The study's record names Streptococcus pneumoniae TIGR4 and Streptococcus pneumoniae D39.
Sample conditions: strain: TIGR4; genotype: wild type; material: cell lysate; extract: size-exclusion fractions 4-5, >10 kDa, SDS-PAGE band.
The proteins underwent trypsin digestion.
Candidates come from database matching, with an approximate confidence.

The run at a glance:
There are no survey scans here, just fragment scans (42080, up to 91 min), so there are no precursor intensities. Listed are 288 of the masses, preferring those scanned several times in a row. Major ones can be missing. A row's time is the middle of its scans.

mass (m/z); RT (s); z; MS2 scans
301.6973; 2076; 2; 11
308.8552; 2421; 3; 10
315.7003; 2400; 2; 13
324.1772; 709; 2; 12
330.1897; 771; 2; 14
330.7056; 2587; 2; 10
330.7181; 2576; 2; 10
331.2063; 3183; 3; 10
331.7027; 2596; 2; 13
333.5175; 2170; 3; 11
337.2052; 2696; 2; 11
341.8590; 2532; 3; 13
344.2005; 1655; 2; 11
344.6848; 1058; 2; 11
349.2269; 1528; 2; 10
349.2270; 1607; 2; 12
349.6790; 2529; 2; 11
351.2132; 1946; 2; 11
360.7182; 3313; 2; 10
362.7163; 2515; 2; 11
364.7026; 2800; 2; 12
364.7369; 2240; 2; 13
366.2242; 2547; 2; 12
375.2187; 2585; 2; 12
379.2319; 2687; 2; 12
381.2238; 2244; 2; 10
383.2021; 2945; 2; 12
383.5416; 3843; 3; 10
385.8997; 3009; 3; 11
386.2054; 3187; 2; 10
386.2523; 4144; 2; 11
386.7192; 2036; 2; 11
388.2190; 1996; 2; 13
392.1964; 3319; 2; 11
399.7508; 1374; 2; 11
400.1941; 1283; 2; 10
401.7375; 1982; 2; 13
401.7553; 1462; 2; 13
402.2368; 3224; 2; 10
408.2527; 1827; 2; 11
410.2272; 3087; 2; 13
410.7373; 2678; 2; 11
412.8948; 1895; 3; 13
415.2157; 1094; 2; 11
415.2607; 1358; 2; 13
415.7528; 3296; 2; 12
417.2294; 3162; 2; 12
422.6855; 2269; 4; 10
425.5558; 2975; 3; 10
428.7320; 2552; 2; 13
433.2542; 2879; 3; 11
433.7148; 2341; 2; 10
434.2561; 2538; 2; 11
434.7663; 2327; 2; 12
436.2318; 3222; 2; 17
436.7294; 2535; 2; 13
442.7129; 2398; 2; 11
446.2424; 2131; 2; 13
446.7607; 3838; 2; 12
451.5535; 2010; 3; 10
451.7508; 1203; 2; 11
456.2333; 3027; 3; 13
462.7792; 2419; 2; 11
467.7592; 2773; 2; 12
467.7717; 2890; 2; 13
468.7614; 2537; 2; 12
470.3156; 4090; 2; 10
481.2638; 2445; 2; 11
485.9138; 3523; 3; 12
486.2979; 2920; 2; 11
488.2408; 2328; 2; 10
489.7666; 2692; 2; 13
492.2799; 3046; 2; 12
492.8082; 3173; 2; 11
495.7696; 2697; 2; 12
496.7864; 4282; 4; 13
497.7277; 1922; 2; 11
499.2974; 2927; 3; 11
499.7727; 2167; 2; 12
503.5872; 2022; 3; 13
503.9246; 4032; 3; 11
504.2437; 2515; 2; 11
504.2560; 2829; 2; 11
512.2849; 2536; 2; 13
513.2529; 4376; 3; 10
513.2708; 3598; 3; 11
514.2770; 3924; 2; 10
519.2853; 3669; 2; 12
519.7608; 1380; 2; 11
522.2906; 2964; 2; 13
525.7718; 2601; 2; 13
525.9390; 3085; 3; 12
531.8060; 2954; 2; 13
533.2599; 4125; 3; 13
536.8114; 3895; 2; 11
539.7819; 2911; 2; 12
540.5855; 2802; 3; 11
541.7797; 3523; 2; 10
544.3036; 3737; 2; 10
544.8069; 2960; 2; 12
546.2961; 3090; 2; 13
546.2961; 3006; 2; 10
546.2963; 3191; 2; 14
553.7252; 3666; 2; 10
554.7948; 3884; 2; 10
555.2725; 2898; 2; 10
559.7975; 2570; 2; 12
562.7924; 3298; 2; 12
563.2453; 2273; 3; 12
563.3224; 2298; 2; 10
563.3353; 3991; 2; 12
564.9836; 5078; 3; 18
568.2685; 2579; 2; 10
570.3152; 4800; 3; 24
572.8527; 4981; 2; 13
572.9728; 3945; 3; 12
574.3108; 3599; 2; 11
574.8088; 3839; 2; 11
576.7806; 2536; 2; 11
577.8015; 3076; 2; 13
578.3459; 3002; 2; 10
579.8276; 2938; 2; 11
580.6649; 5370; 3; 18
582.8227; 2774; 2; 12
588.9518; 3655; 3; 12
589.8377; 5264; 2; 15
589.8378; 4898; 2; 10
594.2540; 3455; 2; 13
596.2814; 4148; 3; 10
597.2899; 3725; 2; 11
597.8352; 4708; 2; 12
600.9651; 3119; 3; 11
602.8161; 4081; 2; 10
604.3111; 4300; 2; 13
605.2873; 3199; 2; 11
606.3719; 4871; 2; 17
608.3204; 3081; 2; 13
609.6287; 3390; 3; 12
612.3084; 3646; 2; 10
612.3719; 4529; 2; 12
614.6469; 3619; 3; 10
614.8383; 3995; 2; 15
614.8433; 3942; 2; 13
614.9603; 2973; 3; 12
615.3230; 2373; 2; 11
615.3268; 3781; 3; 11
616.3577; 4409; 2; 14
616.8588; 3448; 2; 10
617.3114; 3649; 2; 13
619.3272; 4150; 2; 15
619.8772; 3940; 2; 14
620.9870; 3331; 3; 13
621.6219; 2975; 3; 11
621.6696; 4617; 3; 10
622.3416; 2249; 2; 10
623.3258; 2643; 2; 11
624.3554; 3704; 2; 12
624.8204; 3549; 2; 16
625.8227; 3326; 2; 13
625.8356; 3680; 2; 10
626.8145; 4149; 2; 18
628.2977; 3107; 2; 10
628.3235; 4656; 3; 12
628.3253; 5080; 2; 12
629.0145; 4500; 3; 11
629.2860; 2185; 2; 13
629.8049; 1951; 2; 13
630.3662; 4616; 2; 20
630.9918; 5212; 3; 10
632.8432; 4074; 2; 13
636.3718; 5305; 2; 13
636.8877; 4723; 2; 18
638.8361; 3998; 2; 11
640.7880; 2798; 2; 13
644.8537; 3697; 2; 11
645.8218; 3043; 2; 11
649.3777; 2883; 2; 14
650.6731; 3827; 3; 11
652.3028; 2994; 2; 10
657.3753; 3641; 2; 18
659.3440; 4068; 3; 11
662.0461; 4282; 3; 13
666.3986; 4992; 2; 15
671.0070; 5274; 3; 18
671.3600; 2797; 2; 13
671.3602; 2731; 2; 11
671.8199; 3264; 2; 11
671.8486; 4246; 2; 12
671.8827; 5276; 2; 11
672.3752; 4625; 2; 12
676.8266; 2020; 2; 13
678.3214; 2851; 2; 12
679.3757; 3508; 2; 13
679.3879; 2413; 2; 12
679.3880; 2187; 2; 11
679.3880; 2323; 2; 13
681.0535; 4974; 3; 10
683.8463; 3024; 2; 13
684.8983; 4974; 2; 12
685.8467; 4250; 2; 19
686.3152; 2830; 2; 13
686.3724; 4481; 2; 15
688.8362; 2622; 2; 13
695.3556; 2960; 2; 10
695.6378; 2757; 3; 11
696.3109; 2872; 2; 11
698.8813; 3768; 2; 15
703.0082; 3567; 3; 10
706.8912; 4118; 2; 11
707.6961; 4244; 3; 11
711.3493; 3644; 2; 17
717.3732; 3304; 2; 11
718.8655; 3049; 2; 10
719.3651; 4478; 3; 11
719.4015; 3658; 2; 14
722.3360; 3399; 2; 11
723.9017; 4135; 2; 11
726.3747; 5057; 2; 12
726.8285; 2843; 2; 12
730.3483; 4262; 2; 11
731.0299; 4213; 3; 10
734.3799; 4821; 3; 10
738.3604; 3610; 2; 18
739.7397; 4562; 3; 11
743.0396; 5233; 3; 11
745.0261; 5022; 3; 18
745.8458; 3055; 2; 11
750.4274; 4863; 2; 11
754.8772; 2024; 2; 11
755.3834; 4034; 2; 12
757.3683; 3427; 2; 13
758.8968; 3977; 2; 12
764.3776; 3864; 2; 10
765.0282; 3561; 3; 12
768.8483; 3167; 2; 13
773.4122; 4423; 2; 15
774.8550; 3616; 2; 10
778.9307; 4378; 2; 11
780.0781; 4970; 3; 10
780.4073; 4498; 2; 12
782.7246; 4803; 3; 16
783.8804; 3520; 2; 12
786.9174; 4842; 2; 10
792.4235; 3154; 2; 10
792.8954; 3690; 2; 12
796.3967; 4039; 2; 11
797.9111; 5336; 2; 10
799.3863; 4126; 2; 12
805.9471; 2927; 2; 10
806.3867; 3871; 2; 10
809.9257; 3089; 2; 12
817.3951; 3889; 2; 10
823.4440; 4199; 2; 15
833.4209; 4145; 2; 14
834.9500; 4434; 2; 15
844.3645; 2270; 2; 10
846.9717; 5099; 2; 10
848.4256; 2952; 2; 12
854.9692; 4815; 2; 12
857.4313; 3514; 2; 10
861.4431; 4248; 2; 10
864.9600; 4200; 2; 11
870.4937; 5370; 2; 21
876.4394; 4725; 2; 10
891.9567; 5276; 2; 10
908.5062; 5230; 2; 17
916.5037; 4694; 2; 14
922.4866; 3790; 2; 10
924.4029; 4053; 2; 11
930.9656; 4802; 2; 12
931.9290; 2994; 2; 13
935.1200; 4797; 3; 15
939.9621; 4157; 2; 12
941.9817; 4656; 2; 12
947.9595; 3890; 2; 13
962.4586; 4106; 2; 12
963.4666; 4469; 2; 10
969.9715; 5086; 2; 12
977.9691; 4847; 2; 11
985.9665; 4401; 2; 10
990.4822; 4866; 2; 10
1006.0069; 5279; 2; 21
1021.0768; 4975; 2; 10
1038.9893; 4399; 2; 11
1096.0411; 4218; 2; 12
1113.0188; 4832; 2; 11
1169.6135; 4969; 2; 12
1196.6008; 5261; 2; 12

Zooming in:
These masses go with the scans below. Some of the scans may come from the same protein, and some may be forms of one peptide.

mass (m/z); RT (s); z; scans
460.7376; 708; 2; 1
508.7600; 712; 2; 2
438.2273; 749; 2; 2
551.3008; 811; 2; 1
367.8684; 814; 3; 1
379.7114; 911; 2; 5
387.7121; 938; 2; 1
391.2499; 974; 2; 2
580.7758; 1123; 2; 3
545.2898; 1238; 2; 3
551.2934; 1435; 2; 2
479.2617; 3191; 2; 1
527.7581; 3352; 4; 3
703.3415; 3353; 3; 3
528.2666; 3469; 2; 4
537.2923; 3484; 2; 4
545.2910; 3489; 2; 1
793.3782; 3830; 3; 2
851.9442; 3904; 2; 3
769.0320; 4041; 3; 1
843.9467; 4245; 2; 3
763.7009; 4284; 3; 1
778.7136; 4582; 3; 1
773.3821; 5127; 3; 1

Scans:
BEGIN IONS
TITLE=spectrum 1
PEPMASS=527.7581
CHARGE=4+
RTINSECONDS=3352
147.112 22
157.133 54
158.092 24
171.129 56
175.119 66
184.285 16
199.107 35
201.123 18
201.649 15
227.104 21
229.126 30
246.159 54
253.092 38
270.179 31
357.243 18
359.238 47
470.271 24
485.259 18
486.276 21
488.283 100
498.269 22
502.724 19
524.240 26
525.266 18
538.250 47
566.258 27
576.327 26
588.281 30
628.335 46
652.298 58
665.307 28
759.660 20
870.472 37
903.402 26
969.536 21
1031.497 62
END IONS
Sequences that fit:
#1 AIDHEVEGSHVEIGM(+15.99)ELAR: fairly high
Matched peaks:
157.133 → a2
158.092 → y1-NH3
175.119 → y1
229.126 → y2-NH3
246.159 → y2
253.092 → internal-DH
359.238 → y3
470.271 → y4-H2O
488.283 → y4
538.250 → b10^2+
566.258 → b5
652.298 → b12^2+
870.472 → y8-CH4SO
969.536 → y9-CH4SO

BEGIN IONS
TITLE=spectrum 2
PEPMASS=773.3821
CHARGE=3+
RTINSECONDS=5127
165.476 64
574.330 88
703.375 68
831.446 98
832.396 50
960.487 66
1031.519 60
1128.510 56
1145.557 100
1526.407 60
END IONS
Sequences that fit:
#1 SSQEAAELMLLNAEQEATNLR: fairly high
Matched peaks:
574.330 → y5
703.375 → y6
831.446 → y7
960.487 → y8
1031.519 → y9
1128.510 → y10-NH3
1145.557 → y10

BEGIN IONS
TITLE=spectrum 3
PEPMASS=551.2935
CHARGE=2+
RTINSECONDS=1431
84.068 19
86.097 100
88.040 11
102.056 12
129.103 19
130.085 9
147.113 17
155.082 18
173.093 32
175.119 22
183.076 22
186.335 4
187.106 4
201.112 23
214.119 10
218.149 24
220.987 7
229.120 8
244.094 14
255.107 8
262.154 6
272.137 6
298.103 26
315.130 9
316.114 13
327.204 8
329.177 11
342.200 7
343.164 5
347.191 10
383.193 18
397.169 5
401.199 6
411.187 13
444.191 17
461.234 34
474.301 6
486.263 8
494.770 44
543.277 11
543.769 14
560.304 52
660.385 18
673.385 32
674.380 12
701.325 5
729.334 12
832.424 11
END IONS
Sequences that fit:
#1 EADLLVNEAK: high
Matched peaks:
86.097 → immonium L/I
88.040 → immonium D
102.056 → a1
129.103 → y1-H2O
130.085 → y1-NH3
147.113 → y1
173.093 → a2
183.076 → b2-H2O
214.119 → internal-VN
218.149 → y2
229.120 → internal-DL
244.094 → internal-NE
298.103 → b3-H2O
315.130 → internal-NEA
316.114 → b3
327.204 → internal-LVN
342.200 → internal-DLL
347.191 → y3
411.187 → b4-H2O
461.234 → y4
543.277 → y5-NH3
560.304 → y5
673.385 → y6
Probable second peptide in the scan: DRGDWVISR (2+, m/z 552.28): y1 175.119, b2 272.137, y4 474.301, y5 660.385, b6 729.334, y7 832.424

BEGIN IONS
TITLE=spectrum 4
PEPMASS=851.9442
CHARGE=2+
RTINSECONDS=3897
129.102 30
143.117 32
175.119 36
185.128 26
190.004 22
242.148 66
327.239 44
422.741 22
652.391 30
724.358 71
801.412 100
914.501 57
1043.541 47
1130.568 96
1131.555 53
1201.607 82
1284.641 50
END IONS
Sequences that fit:
#1 LAGIM(+15.99)ASELGENAALAR: high
Matched peaks:
175.119 → y1
185.128 → b2
242.148 → b3
801.412 → y8
914.501 → y9
1043.541 → y10
1130.568 → y11
1201.607 → y12
1284.641 → y13-CH4SO

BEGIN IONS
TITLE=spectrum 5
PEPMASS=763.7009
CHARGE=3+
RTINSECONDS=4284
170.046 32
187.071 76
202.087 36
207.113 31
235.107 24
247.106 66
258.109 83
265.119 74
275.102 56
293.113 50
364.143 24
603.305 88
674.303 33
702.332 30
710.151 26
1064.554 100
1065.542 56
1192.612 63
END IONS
Sequences that fit:
#1 EYGEAAAYEIGAPNLHPDLMK: low
Matched peaks:
258.109 → internal-GEA
265.119 → a2
275.102 → b2-H2O
293.113 → b2
1064.554 → y9
1192.612 → y11

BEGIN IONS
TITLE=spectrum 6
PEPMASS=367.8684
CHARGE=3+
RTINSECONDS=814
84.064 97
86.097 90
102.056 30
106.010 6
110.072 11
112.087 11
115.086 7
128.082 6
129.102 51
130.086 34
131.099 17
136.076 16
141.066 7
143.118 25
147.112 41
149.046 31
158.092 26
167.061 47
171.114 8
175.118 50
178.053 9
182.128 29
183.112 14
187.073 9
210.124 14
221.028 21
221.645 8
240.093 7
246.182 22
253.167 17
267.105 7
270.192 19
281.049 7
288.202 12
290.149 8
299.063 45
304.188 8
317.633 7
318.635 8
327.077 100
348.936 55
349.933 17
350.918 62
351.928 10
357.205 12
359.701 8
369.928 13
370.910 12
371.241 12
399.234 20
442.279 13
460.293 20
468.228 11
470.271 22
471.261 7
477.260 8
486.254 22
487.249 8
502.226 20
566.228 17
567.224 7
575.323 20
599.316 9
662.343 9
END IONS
Sequences that fit:
#1 IREAEQEVK: high
Matched peaks:
86.097 → immonium L/I
102.056 → immonium E
112.087 → immonium R-NH3
129.102 → y1-H2O
130.086 → y1-NH3
147.112 → y1
246.182 → y2
253.167 → b2-NH3
270.192 → b2
371.241 → a3
399.234 → b3
442.279 → a4
470.271 → b4
486.254 → y4-NH3
599.316 → b5

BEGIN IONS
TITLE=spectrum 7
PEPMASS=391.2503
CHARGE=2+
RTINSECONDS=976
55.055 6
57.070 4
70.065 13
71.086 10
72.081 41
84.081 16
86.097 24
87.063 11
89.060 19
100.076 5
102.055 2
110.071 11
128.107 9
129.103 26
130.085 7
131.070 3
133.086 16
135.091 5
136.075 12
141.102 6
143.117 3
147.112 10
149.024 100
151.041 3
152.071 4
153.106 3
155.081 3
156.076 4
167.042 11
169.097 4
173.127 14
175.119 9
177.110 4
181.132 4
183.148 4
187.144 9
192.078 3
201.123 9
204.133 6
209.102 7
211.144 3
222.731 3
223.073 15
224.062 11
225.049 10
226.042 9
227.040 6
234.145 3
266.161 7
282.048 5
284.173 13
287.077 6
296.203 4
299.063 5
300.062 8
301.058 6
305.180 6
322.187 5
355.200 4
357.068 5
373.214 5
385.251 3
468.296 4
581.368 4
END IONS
Sequences that fit:
#1 VTILAHK: fairly high
Matched peaks:
72.081 → immonium V
84.081 → immonium K-NH3
86.097 → immonium L/I
110.071 → immonium H
129.103 → y1-H2O
130.085 → y1-NH3
147.112 → y1
173.127 → a2
201.123 → b2
266.161 → y2-H2O
284.173 → y2
296.203 → b3-H2O
322.187 → internal-LAH
468.296 → y4
581.368 → y5

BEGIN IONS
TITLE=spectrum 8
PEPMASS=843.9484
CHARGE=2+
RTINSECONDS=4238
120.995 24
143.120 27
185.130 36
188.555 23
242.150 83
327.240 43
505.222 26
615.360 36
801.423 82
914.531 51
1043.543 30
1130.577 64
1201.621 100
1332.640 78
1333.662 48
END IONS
Against scan 4, the neutral mass is about 15.99 Da lighter. The peaks in common include that scan's b2, b3, y8, y10, y11 and y12.
Sequences that fit:
#1 LAGIMASELGENAALAR: high
Matched peaks:
185.130 → b2
242.150 → b3
615.360 → y6
801.423 → y8
1043.543 → y10
1130.577 → y11
1201.621 → y12
1332.640 → y13

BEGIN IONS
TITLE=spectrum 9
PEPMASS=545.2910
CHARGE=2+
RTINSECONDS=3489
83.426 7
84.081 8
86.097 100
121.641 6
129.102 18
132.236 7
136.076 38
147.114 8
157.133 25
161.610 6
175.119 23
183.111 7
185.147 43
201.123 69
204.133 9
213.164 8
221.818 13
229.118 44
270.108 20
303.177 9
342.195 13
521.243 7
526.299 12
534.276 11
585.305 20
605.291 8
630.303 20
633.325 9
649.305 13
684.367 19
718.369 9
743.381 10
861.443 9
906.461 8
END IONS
Sequences that fit:
#1 DILVQAM(+15.99)QR: high
Matched peaks:
86.097 → immonium L/I
175.119 → y1
201.123 → a2
229.118 → b2
303.177 → y2
521.243 → y4
649.305 → y5

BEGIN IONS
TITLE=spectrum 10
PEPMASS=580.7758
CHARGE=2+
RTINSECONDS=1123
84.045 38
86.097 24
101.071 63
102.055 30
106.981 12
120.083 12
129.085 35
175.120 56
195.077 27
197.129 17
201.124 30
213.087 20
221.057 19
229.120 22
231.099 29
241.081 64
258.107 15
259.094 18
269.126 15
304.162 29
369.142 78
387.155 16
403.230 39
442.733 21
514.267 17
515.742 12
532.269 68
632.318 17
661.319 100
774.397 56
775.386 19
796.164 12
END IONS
Sequences that fit:
#1 EEQLEEVER: high
Matched peaks:
84.045 → immonium E-H2O
86.097 → immonium L/I
101.071 → immonium Q
102.055 → a1
175.120 → y1
201.124 → internal-EV-CO
229.120 → internal-EV
231.099 → a2
241.081 → b2-H2O
258.107 → internal-EQ
259.094 → b2
304.162 → y2
369.142 → b3-H2O
387.155 → b3
403.230 → y3
442.733 → y7-H2O^2+
514.267 → y4-H2O
532.269 → y4
661.319 → y5
774.397 → y6

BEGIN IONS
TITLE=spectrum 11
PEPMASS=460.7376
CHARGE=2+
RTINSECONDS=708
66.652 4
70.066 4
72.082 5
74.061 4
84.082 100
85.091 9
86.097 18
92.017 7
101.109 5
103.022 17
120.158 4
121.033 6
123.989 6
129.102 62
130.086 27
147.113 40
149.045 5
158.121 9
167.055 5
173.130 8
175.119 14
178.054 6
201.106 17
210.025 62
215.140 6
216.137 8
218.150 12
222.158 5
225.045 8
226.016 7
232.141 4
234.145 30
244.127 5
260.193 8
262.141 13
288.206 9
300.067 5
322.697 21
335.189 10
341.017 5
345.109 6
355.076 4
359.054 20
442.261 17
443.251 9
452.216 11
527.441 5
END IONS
Sequences that fit:
#1 KDDNLTSK: fairly high
Matched peaks:
74.061 → immonium T
84.082 → immonium K-NH3
86.097 → immonium L/I
101.109 → a1
129.102 → y1-H2O
130.086 → y1-NH3
147.113 → y1
216.137 → a2
234.145 → y2
244.127 → b2
335.189 → y3
452.216 → prec-NH3^2+

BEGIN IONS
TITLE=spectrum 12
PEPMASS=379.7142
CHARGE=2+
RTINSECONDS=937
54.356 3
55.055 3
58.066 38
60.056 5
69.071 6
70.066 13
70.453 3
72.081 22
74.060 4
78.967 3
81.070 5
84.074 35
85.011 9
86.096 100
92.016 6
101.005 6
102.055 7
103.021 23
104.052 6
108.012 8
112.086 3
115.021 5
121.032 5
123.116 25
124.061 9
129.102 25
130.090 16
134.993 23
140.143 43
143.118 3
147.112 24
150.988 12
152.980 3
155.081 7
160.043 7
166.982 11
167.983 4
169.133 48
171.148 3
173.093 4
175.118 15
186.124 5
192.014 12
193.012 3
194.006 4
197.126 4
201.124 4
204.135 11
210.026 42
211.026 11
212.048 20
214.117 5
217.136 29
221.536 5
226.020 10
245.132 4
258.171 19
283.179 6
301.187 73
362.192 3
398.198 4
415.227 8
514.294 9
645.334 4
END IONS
Sequences that fit:
#1 IMVNPGK: high
Matched peaks:
70.066 → immonium P
72.081 → immonium V
86.096 → immonium L/I
104.052 → immonium M
129.102 → y1-H2O
147.112 → y1
186.124 → y2-H2O
204.135 → y2
217.136 → a2
245.132 → b2
301.187 → y3
398.198 → y4-NH3
415.227 → y4
514.294 → y5
645.334 → y6

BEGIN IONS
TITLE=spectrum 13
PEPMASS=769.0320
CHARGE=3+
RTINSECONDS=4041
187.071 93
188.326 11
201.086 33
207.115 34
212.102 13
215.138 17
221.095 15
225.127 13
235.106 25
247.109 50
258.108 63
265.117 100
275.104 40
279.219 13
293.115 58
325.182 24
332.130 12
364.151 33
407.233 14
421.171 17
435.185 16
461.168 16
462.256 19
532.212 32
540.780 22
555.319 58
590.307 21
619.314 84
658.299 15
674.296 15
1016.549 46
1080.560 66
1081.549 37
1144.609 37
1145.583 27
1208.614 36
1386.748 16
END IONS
Sequences that fit:
#1 EYGEAAAYEIGAPNLHPDLM(+15.99)K: fairly high
Matched peaks:
258.108 → internal-GEA
265.117 → a2
275.104 → b2-H2O
293.115 → b2
332.130 → b3-H2O
364.151 → internal-AYE
407.233 → y3
421.171 → internal-YGEA
435.185 → internal-AAYE
461.168 → b4-H2O
532.212 → b5-H2O
540.780 → y9^2+
555.319 → y5-CH4SO
619.314 → y5
1080.560 → y9
1144.609 → y11-CH4SO
1208.614 → y11
1386.748 → y13-CH4SO

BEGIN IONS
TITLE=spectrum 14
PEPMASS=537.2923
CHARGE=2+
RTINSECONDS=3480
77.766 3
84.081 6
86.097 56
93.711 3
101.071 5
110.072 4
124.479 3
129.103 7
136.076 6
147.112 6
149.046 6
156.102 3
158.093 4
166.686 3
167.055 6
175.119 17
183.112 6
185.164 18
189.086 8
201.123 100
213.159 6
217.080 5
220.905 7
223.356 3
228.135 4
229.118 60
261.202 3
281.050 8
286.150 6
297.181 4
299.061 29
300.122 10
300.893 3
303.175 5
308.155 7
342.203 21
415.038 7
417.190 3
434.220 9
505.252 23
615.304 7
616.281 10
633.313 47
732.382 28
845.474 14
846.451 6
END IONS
Relative to scan 9, this peptide measures about 16.00 Da lighter. Recurring here: scan 9's b2, y1 and y2. Shifted by that mass: that scan's y4 to 505.252, y5 to 633.313.
Sequences that fit:
#1 DILVQAMQR: high
Matched peaks:
86.097 → immonium L/I
101.071 → immonium Q
158.093 → y1-NH3
175.119 → y1
185.164 → internal-LV-CO
201.123 → a2
213.159 → internal-LV
228.135 → internal-VQ
229.118 → b2
286.150 → y2-NH3
303.175 → y2
342.203 → b3
417.190 → y3-NH3
434.220 → y3
505.252 → y4
616.281 → y5-NH3
633.313 → y5
732.382 → y6

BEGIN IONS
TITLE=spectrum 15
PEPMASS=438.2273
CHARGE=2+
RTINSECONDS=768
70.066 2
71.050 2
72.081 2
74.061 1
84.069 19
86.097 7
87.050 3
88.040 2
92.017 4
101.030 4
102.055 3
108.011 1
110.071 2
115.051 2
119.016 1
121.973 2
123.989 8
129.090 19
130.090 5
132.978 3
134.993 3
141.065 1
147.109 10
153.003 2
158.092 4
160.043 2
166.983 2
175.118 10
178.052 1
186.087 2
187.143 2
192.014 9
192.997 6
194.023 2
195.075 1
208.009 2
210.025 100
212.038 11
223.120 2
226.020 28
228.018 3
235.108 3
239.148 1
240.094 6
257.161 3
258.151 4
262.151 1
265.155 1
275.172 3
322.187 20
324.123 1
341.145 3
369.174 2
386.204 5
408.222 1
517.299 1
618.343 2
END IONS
Sequences that fit:
#1 EQTLEQK: fairly high
Matched peaks:
74.061 → immonium T
86.097 → immonium L/I
102.055 → a1
240.094 → b2-H2O
257.161 → y2-H2O
275.172 → y2
341.145 → b3-H2O
386.204 → y3-H2O
517.299 → y4
618.343 → y5

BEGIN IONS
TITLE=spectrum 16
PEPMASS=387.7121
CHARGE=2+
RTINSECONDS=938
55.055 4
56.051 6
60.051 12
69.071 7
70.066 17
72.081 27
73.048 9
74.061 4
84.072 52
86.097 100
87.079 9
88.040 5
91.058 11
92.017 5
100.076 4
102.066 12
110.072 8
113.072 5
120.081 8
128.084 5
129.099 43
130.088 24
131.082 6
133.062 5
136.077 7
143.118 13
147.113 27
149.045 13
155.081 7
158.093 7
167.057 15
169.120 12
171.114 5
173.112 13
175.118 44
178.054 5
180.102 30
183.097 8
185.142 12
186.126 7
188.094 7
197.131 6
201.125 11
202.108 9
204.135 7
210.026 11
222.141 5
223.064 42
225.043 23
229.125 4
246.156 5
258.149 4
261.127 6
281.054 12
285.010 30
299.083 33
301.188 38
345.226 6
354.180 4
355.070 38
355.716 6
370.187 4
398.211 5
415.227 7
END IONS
Relative to scan 12, this peptide measures about 16.00 Da heavier. Recurring here: scan 12's y1, y2, y3 and y4. Shifted by that mass: scan 12's b2 to 261.127.
Sequences that fit:
#1 IM(+15.99)VNPGK: high
Matched peaks:
70.066 → immonium P
72.081 → immonium V
86.097 → immonium L/I
130.088 → y1-NH3
147.113 → y1
186.126 → y2-H2O
204.135 → y2
261.127 → b2
301.188 → y3
355.716 → prec-CH4SO^2+
415.227 → y4

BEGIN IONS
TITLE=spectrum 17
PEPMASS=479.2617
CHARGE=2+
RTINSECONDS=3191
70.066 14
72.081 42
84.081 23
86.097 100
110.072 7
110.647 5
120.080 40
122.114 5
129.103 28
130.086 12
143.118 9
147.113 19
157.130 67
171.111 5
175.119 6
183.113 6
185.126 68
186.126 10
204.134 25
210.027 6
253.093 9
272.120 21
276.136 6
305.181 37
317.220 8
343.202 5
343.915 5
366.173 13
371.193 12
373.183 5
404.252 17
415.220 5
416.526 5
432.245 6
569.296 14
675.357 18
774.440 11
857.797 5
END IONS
Sequences that fit:
#1 AGFLHDIGK: high
Matched peaks:
84.081 → immonium K-NH3
86.097 → immonium L/I
110.072 → immonium H
120.080 → immonium F
129.103 → y1-H2O
130.086 → y1-NH3
147.113 → y1
204.134 → y2
276.136 → b3
317.220 → y3
415.220 → y4-NH3
432.245 → y4
569.296 → y5

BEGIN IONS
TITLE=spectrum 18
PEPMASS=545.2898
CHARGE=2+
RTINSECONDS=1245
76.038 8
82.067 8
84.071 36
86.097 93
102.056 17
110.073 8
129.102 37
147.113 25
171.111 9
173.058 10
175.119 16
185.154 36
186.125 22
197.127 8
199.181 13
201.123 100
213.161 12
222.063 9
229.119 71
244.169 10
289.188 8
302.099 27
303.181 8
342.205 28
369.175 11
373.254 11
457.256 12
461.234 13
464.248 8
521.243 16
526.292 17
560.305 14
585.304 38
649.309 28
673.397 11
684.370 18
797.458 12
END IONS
Same precursor as scan 9, but 37 min earlier. Shared peaks include that scan's b2, y1, y2, y4 and y5.
Sequences that fit:
#1 DILVQAM(+15.99)QR: high
Matched peaks:
86.097 → immonium L/I
175.119 → y1
201.123 → a2
213.161 → internal-LV
229.119 → b2
303.181 → y2
342.205 → b3
457.256 → y4-CH4SO
521.243 → y4
649.309 → y5

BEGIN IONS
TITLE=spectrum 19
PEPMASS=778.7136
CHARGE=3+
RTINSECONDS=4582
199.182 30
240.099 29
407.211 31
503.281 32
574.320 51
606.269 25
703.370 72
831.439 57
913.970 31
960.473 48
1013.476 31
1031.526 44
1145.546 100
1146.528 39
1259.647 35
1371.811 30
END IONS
Compared with scan 2, the neutral mass is about 15.99 Da heavier. Recurring here: that scan's y5, y6, y7, y8, y9 and y10.
Sequences that fit:
#1 SSQEAAELM(+15.99)LLNAEQEATNLR: fairly high
Matched peaks:
407.211 → y7-H2O^2+
574.320 → y5
703.370 → y6
831.439 → y7
960.473 → y8
1031.526 → y9
1145.546 → y10

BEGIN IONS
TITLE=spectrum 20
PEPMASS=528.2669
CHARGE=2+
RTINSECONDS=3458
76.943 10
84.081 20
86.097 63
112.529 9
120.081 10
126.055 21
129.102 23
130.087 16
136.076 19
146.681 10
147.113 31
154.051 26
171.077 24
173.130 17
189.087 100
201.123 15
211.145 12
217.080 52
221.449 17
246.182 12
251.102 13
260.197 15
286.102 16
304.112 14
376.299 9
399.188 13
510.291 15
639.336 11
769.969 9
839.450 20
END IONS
Sequences that fit:
#1 SESLESYIK: high
Matched peaks:
84.081 → immonium K-NH3
86.097 → immonium L/I
129.102 → y1-H2O
130.087 → y1-NH3
136.076 → immonium Y
147.113 → y1
189.087 → a2
201.123 → internal-SL
217.080 → b2
251.102 → internal-SY
260.197 → y2
286.102 → b3-H2O
304.112 → b3
399.188 → b4-H2O
510.291 → y4
639.336 → y5
839.450 → y7

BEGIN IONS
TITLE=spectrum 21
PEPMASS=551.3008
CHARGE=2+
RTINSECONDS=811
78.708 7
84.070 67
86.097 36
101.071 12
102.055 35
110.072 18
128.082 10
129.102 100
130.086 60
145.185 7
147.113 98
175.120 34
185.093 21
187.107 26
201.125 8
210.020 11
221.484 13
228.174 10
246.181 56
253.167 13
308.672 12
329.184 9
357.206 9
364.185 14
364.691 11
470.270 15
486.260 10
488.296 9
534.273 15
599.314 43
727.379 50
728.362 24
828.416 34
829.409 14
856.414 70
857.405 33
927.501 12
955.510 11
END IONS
Same neutral mass as scan 6, in a different charge state and at about the same time. The peaks in common include that scan's b4, b5, y1 and y2.
Sequences that fit:
#1 IREAEQEVK: high
Matched peaks:
86.097 → immonium L/I
101.071 → immonium Q
102.055 → immonium E
129.102 → y1-H2O
130.086 → y1-NH3
147.113 → y1
246.181 → y2
253.167 → b2-NH3
364.185 → b6^2+
470.270 → b4
486.260 → y4-NH3
599.314 → b5
727.379 → b6
828.416 → a7
856.414 → b7

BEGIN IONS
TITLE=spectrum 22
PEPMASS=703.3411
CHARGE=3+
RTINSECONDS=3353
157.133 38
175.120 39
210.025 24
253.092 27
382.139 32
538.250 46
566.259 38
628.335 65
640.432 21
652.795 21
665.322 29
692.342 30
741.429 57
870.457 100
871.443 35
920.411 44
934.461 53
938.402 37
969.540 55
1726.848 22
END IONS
The same neutral mass as scan 1, at another charge and at about the same time. Shared peaks include scan 1's b5, b10^2+ and y1.
Sequences that fit:
#1 AIDHEVEGSHVEIGM(+15.99)ELAR: fairly high
Matched peaks:
157.133 → a2
175.120 → y1
382.139 → internal-DHE
538.250 → b10^2+
566.259 → b5
665.322 → b6
692.342 → y6
741.429 → y7-CH4SO
920.411 → b9-H2O
934.461 → y8
969.540 → y9-CH4SO

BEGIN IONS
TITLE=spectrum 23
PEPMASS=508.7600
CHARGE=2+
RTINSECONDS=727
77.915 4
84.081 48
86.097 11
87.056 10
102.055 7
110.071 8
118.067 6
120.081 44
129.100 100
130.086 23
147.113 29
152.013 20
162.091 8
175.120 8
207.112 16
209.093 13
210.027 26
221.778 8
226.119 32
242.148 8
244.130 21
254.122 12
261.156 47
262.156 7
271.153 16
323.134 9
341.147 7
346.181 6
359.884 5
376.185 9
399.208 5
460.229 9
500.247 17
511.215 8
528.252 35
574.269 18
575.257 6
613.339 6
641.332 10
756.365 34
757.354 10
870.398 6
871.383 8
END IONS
Sequences that fit:
#1 NRQEIDNK: high
Matched peaks:
84.081 → immonium K-NH3
86.097 → immonium L/I
87.056 → a1
102.055 → immonium E
130.086 → y1-NH3
147.113 → y1
244.130 → y2-NH3
254.122 → b2-NH3
261.156 → y2
271.153 → b2
376.185 → y3
399.208 → b3
500.247 → prec-NH3^2+
528.252 → b4
613.339 → a5
641.332 → b5
756.365 → b6
870.398 → b7

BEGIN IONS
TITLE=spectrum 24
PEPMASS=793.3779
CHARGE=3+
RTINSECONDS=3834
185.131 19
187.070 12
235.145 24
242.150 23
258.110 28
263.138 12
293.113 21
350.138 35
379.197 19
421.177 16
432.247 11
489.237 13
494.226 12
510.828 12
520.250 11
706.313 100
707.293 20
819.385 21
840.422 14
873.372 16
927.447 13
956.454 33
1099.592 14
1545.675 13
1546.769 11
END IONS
Sequences that fit:
#1 IAGEYVAESTNSTVHLPDDTMK: fairly high
Matched peaks:
185.131 → b2
187.070 → internal-GE
235.145 → internal-YV-CO
242.150 → b3
258.110 → internal-AGE
263.138 → internal-YV
293.113 → internal-EY
379.197 → y3
494.226 → y4
706.313 → y6
819.385 → y7
956.454 → y8

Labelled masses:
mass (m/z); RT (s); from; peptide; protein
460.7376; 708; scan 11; KDDNLTSK; rny
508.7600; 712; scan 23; NRQEIDNK; rny
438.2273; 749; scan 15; EQTLEQK; rny
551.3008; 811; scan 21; IREAEQEVK; rny
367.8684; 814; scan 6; IREAEQEVK; rny
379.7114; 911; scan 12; IMVNPGK; rny
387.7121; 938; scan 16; IM(+15.99)VNPGK; rny
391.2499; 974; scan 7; VTILAHK; rny
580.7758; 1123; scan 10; EEQLEEVER; rny
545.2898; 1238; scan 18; DILVQAM(+15.99)QR; rny
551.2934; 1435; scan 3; EADLLVNEAK; rny
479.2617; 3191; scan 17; AGFLHDIGK; rny
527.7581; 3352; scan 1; AIDHEVEGSHVEIGM(+15.99)ELAR; rny
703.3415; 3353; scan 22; AIDHEVEGSHVEIGM(+15.99)ELAR; rny
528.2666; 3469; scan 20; SESLESYIK; rny
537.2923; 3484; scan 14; DILVQAMQR; rny
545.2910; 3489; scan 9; DILVQAM(+15.99)QR; rny
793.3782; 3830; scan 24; IAGEYVAESTNSTVHLPDDTMK; rny
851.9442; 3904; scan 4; LAGIM(+15.99)ASELGENAALAR; rny
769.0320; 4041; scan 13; EYGEAAAYEIGAPNLHPDLM(+15.99)K; rny
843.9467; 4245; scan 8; LAGIMASELGENAALAR; rny
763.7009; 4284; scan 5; EYGEAAAYEIGAPNLHPDLMK (uncertain); rny, if the peptide is right
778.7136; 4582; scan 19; SSQEAAELM(+15.99)LLNAEQEATNLR; rny
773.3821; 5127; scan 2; SSQEAAELMLLNAEQEATNLR; rny

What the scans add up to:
- Scans 1, 2, 3, 4, 6, 7, 8, 9, 10, 11, 12, 13, 14, 15, 16, 17, 18, 19, 20, 21, 22, 23 and 24: 16 peptides of Ribonuclease Y (rny, Q04J36). These scans cover residues 30-50, 56-65, 118-132, 147-155, 192-200, 209-239, 308-315, 318-338, 363-379, 381-408, 452-460, 489-495 and 501-507 of its 537 residues. Scan 5 may belong here too.